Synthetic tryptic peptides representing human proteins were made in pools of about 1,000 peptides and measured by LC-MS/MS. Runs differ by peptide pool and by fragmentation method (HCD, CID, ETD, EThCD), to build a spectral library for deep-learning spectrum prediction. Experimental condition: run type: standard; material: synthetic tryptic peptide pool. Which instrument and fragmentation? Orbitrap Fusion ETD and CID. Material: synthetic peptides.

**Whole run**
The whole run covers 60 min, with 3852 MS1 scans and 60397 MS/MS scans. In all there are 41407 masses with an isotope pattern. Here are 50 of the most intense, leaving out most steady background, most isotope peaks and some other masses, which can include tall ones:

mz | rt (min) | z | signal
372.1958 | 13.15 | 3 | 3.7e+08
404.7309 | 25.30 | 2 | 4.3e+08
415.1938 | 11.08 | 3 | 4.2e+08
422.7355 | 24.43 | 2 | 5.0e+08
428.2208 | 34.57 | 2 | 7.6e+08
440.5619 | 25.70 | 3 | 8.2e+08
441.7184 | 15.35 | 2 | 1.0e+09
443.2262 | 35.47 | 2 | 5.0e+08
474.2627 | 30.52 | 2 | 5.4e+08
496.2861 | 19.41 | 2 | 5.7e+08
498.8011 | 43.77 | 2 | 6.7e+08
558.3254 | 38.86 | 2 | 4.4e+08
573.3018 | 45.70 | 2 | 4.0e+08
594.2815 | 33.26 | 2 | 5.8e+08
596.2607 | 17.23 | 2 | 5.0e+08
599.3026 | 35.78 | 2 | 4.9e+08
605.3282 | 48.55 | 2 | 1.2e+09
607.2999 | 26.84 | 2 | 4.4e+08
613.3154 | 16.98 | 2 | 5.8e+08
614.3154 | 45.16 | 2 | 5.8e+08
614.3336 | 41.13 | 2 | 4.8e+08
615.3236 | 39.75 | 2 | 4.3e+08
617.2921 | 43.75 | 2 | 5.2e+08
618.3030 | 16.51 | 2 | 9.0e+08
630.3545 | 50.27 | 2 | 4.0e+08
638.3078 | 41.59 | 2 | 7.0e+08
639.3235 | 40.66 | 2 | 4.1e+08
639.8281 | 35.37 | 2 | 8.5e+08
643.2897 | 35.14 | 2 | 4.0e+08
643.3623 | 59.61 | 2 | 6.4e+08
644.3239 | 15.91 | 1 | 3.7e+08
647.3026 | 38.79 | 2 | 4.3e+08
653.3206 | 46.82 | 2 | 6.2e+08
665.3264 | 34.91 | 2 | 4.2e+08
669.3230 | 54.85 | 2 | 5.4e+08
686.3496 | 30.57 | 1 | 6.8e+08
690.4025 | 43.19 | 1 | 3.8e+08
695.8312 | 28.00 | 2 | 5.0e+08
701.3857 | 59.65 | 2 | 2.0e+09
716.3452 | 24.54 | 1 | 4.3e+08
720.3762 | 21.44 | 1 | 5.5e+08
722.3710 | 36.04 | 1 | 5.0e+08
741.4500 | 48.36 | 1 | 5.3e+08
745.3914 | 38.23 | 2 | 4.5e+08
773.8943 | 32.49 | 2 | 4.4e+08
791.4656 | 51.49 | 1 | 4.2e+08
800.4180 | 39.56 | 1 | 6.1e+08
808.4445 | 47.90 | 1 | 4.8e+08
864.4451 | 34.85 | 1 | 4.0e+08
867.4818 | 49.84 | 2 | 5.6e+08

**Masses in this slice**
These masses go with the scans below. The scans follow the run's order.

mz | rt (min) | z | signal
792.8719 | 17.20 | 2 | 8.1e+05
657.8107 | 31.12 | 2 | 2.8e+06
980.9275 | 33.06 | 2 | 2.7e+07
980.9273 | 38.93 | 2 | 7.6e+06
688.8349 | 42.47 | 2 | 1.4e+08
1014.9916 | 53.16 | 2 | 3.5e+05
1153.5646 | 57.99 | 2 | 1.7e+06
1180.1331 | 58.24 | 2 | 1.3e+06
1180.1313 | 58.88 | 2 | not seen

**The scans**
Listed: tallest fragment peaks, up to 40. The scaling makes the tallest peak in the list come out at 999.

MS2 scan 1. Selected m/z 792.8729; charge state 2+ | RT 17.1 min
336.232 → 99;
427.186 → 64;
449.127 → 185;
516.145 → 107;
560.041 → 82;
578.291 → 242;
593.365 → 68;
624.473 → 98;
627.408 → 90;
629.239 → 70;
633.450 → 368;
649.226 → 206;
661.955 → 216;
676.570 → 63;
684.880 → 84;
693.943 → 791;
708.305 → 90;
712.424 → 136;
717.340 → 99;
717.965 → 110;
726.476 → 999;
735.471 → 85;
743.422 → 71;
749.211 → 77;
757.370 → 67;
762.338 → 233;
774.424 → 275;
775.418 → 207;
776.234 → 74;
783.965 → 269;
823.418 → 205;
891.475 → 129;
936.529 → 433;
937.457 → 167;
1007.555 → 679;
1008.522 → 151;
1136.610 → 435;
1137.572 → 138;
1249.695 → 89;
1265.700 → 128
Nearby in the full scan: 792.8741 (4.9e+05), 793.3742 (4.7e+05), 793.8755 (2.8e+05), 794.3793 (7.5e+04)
Best hit: VVHKETELAEEGED
Match confidence: 70%
Ions assigned:
y6	649.226
b13-H2O++	717.340
b7	823.418
b8	936.529
b9	1007.555
b10	1136.610

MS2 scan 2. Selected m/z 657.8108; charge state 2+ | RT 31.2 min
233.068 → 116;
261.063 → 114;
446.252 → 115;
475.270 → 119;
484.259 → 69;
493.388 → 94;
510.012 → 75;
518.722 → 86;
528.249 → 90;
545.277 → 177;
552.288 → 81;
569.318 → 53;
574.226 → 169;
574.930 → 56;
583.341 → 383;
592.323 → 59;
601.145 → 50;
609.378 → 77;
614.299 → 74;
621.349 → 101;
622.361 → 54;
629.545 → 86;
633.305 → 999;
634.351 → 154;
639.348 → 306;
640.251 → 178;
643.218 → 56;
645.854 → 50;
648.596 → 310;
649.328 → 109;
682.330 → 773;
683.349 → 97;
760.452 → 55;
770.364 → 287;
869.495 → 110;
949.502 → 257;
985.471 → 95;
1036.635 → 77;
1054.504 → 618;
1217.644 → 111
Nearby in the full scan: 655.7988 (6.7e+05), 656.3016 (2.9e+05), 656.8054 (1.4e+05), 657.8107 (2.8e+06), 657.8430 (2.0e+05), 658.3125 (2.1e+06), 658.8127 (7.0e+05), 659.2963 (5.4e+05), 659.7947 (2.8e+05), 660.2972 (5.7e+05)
Best hit: PYGQVHPGISEM
Match confidence: 90%
Ions assigned:
b5-NH3	528.249
b5	545.277
y6	633.305
b6	682.330
y7	770.364
b9	949.502
y10	1054.504

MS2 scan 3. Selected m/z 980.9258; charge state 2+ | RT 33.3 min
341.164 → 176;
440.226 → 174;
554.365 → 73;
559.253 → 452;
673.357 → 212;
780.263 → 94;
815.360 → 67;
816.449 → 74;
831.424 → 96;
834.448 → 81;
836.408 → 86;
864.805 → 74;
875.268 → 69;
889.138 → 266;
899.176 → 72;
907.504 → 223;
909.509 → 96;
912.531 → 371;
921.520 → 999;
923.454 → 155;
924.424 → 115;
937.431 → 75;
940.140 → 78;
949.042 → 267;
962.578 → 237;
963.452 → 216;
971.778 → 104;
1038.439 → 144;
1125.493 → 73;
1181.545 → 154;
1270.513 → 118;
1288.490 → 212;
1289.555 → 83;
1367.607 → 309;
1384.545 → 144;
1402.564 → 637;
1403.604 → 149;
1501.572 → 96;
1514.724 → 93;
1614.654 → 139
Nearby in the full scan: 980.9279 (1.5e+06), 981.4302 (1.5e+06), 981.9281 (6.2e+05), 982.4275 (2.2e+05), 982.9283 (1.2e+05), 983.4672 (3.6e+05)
Best hit: LADM(ox)FGEEESYNPDKVT
Match confidence: 90%
Ions assigned:
y6	673.357
y7	836.408
y8	923.454
y10	1181.545
b11-H2O	1270.513
b11	1288.490
y12	1367.607
b12-H2O	1384.545
b12	1402.564
b14	1614.654

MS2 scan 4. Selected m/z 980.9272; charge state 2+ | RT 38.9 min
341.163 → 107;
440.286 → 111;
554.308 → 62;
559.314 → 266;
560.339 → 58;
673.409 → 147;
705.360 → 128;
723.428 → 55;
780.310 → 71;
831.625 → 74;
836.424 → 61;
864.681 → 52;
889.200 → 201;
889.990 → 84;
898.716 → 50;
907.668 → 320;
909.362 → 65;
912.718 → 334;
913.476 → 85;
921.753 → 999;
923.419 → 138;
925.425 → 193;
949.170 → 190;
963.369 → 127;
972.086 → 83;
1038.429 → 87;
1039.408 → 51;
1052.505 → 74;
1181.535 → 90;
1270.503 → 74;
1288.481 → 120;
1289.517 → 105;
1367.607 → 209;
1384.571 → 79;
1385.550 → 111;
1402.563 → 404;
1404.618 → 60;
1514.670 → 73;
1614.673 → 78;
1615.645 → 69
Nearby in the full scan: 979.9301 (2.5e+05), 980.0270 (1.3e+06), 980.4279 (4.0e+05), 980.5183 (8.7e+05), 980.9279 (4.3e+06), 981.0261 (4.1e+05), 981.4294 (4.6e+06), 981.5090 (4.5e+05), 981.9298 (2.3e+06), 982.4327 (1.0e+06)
The same precursor as scan 3, but 6 min later. The peaks in common include scan 3's b11, b12, y7, y10 and y12.
Best hit: LADM(ox)FGEEESYNPDKVT
Match confidence: 99%
Ions assigned:
y5	559.314
b7	780.310
y7	836.424
b8	909.362
b9	1038.429
y9	1052.505
y10	1181.535
b11-H2O	1270.503
b11	1288.481
y12	1367.607
b12-H2O	1384.571
b12-NH3	1385.550
b12	1402.563
y13	1514.670

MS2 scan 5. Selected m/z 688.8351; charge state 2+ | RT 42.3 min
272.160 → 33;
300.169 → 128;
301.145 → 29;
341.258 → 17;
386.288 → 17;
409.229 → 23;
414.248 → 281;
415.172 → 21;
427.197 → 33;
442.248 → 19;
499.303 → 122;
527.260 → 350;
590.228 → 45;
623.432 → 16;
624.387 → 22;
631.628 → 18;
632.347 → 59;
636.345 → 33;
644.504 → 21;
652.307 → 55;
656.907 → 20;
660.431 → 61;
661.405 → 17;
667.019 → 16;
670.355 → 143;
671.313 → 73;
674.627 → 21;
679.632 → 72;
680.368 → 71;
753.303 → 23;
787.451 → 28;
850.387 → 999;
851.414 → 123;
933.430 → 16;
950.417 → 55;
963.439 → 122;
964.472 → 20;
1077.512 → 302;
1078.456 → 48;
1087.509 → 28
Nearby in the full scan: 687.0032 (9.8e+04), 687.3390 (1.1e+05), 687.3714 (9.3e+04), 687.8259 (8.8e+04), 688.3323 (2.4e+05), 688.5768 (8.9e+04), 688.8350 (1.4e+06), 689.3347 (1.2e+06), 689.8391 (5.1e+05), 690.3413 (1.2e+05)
Best hit: IWNLPYYHPSS
Match confidence: 75%
Ions assigned:
b2	300.169
y4	427.197
y7	850.387
y8	963.439
y9	1077.512

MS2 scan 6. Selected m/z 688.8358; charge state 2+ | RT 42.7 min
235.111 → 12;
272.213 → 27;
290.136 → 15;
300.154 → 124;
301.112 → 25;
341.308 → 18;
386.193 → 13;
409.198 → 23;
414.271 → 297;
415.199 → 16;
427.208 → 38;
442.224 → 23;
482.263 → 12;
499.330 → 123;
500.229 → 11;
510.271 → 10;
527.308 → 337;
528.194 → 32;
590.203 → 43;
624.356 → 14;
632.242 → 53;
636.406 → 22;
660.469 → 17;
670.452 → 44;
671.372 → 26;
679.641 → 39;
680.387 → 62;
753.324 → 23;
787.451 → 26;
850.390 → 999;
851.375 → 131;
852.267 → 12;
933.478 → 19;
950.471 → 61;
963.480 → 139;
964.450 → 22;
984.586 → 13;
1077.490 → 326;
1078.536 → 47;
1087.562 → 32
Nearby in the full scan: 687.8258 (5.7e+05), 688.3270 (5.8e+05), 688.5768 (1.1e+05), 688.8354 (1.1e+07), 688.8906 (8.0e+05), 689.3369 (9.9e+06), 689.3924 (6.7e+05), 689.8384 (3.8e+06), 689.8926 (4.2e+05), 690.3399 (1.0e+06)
Best hit: IWNLPYYHPSS
Match confidence: 99%
Ions assigned:
y3	290.136
b4-NH3	510.271
b5	624.356
y6	753.324
y7	850.390
b7	950.471
y9	1077.490

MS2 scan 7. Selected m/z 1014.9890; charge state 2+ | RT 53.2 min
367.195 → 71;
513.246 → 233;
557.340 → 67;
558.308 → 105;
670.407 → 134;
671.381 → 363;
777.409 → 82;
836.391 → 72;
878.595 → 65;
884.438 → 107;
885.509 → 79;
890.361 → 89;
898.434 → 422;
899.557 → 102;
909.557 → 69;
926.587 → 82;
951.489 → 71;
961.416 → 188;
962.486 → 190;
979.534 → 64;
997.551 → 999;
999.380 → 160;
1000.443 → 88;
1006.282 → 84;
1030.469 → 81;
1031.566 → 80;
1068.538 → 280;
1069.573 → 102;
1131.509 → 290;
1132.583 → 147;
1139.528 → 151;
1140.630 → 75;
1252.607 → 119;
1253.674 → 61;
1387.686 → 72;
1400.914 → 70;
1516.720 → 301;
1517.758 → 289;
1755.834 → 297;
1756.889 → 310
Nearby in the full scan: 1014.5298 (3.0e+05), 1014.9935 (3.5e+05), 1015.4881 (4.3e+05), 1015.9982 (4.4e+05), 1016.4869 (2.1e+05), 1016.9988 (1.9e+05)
Best hit: MQDLSAMLAGLGQAEPAAPAS
Match confidence: 90%
Ions assigned:
y10	898.434
y12	1068.538
b14	1387.686
b15	1516.720
b18	1755.834

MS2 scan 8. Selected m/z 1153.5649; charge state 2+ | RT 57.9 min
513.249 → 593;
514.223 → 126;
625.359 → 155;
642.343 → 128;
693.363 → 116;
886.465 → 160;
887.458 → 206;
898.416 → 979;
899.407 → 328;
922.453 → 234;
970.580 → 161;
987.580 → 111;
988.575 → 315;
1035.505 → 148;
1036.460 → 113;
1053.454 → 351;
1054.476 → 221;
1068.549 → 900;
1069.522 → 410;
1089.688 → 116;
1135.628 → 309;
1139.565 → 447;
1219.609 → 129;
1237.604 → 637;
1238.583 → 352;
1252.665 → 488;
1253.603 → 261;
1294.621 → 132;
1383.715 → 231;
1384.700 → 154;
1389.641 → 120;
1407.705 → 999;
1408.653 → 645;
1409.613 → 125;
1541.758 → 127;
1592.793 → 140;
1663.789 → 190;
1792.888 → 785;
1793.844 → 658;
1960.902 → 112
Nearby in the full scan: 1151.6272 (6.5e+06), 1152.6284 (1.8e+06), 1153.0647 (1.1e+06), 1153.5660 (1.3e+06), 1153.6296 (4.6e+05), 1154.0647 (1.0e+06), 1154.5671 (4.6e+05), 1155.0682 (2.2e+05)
Best hit: LFM(ox)QDLSAMLAGLGQAEPAAPAS as its M+1 isotope
Match confidence: 85%
Ions assigned:
y10	898.416
b9-NH3	1036.460
b9	1053.454
y12	1068.549
y13	1139.565
b11-H2O	1219.609
b11	1237.604
y14	1252.665
b12	1294.621
y15	1383.715
b13	1407.705
y17	1541.758
b15	1592.793
b16	1663.789
b17	1792.888

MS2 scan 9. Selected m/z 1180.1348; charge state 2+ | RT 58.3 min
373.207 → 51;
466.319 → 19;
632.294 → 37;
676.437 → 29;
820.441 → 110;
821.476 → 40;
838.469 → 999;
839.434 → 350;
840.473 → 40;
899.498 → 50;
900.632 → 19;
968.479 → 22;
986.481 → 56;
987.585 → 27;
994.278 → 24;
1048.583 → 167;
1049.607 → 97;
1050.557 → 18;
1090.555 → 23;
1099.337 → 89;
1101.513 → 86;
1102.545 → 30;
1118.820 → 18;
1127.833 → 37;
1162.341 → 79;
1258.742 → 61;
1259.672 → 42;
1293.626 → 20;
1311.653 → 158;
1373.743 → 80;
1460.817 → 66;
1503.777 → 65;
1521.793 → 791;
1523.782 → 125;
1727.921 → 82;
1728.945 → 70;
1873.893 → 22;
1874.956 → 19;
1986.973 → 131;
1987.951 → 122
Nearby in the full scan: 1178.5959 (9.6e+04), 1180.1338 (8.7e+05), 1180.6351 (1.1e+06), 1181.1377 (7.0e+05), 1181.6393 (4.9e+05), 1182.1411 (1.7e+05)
Best hit: LIASSC(cam)PGLSDPLPLPPGTLPLGS
Match confidence: 90%
Ions assigned:
y4	373.207
y9-H2O	820.441
y9	838.469
b10-H2O	968.479
b10	986.481
y11	1048.583
b11	1101.513
y13	1258.742
b13-H2O	1293.626
b13	1311.653
y14	1373.743
y15	1460.817
b15-H2O	1503.777
b15	1521.793

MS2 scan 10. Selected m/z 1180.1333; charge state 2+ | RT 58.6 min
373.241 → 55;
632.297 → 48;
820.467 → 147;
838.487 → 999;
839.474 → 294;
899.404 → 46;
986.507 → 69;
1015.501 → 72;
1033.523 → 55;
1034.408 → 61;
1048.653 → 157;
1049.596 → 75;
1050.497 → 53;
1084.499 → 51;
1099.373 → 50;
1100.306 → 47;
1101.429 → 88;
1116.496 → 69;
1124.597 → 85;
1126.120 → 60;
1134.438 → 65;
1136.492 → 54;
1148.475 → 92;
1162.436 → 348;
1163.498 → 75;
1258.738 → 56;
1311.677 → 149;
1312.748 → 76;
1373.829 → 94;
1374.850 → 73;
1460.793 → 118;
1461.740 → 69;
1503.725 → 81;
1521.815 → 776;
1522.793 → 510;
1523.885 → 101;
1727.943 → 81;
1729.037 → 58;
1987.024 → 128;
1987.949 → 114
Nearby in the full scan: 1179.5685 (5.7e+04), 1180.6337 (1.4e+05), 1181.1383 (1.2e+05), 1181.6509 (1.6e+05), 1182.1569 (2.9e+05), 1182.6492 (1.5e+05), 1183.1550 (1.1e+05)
Same precursor as scan 9 and at about the same time. The peaks in common include scan 9's b13, b15, y13 and y15.
Best hit: LIASSC(cam)PGLSDPLPLPPGTLPLGS
Match confidence: 90%
Ions assigned:
b6	632.297
y9-H2O	820.467
b10	986.507
y13	1258.738
b13	1311.677
y15	1460.793
b15	1521.815
y18	1727.943
b20	1987.024

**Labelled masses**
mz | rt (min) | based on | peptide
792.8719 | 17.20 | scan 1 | VVHKETELAEEGED (uncertain)
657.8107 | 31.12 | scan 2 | PYGQVHPGISEM
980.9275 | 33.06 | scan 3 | LADM(ox)FGEEESYNPDKVT
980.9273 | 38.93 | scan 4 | LADM(ox)FGEEESYNPDKVT
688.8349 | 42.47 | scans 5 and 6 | IWNLPYYHPSS
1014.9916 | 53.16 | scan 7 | MQDLSAMLAGLGQAEPAAPAS
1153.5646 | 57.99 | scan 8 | LFM(ox)QDLSAMLAGLGQAEPAAPAS as its M+1 isotope
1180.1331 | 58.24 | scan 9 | LIASSC(cam)PGLSDPLPLPPGTLPLGS
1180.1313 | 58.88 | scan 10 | LIASSC(cam)PGLSDPLPLPPGTLPLGS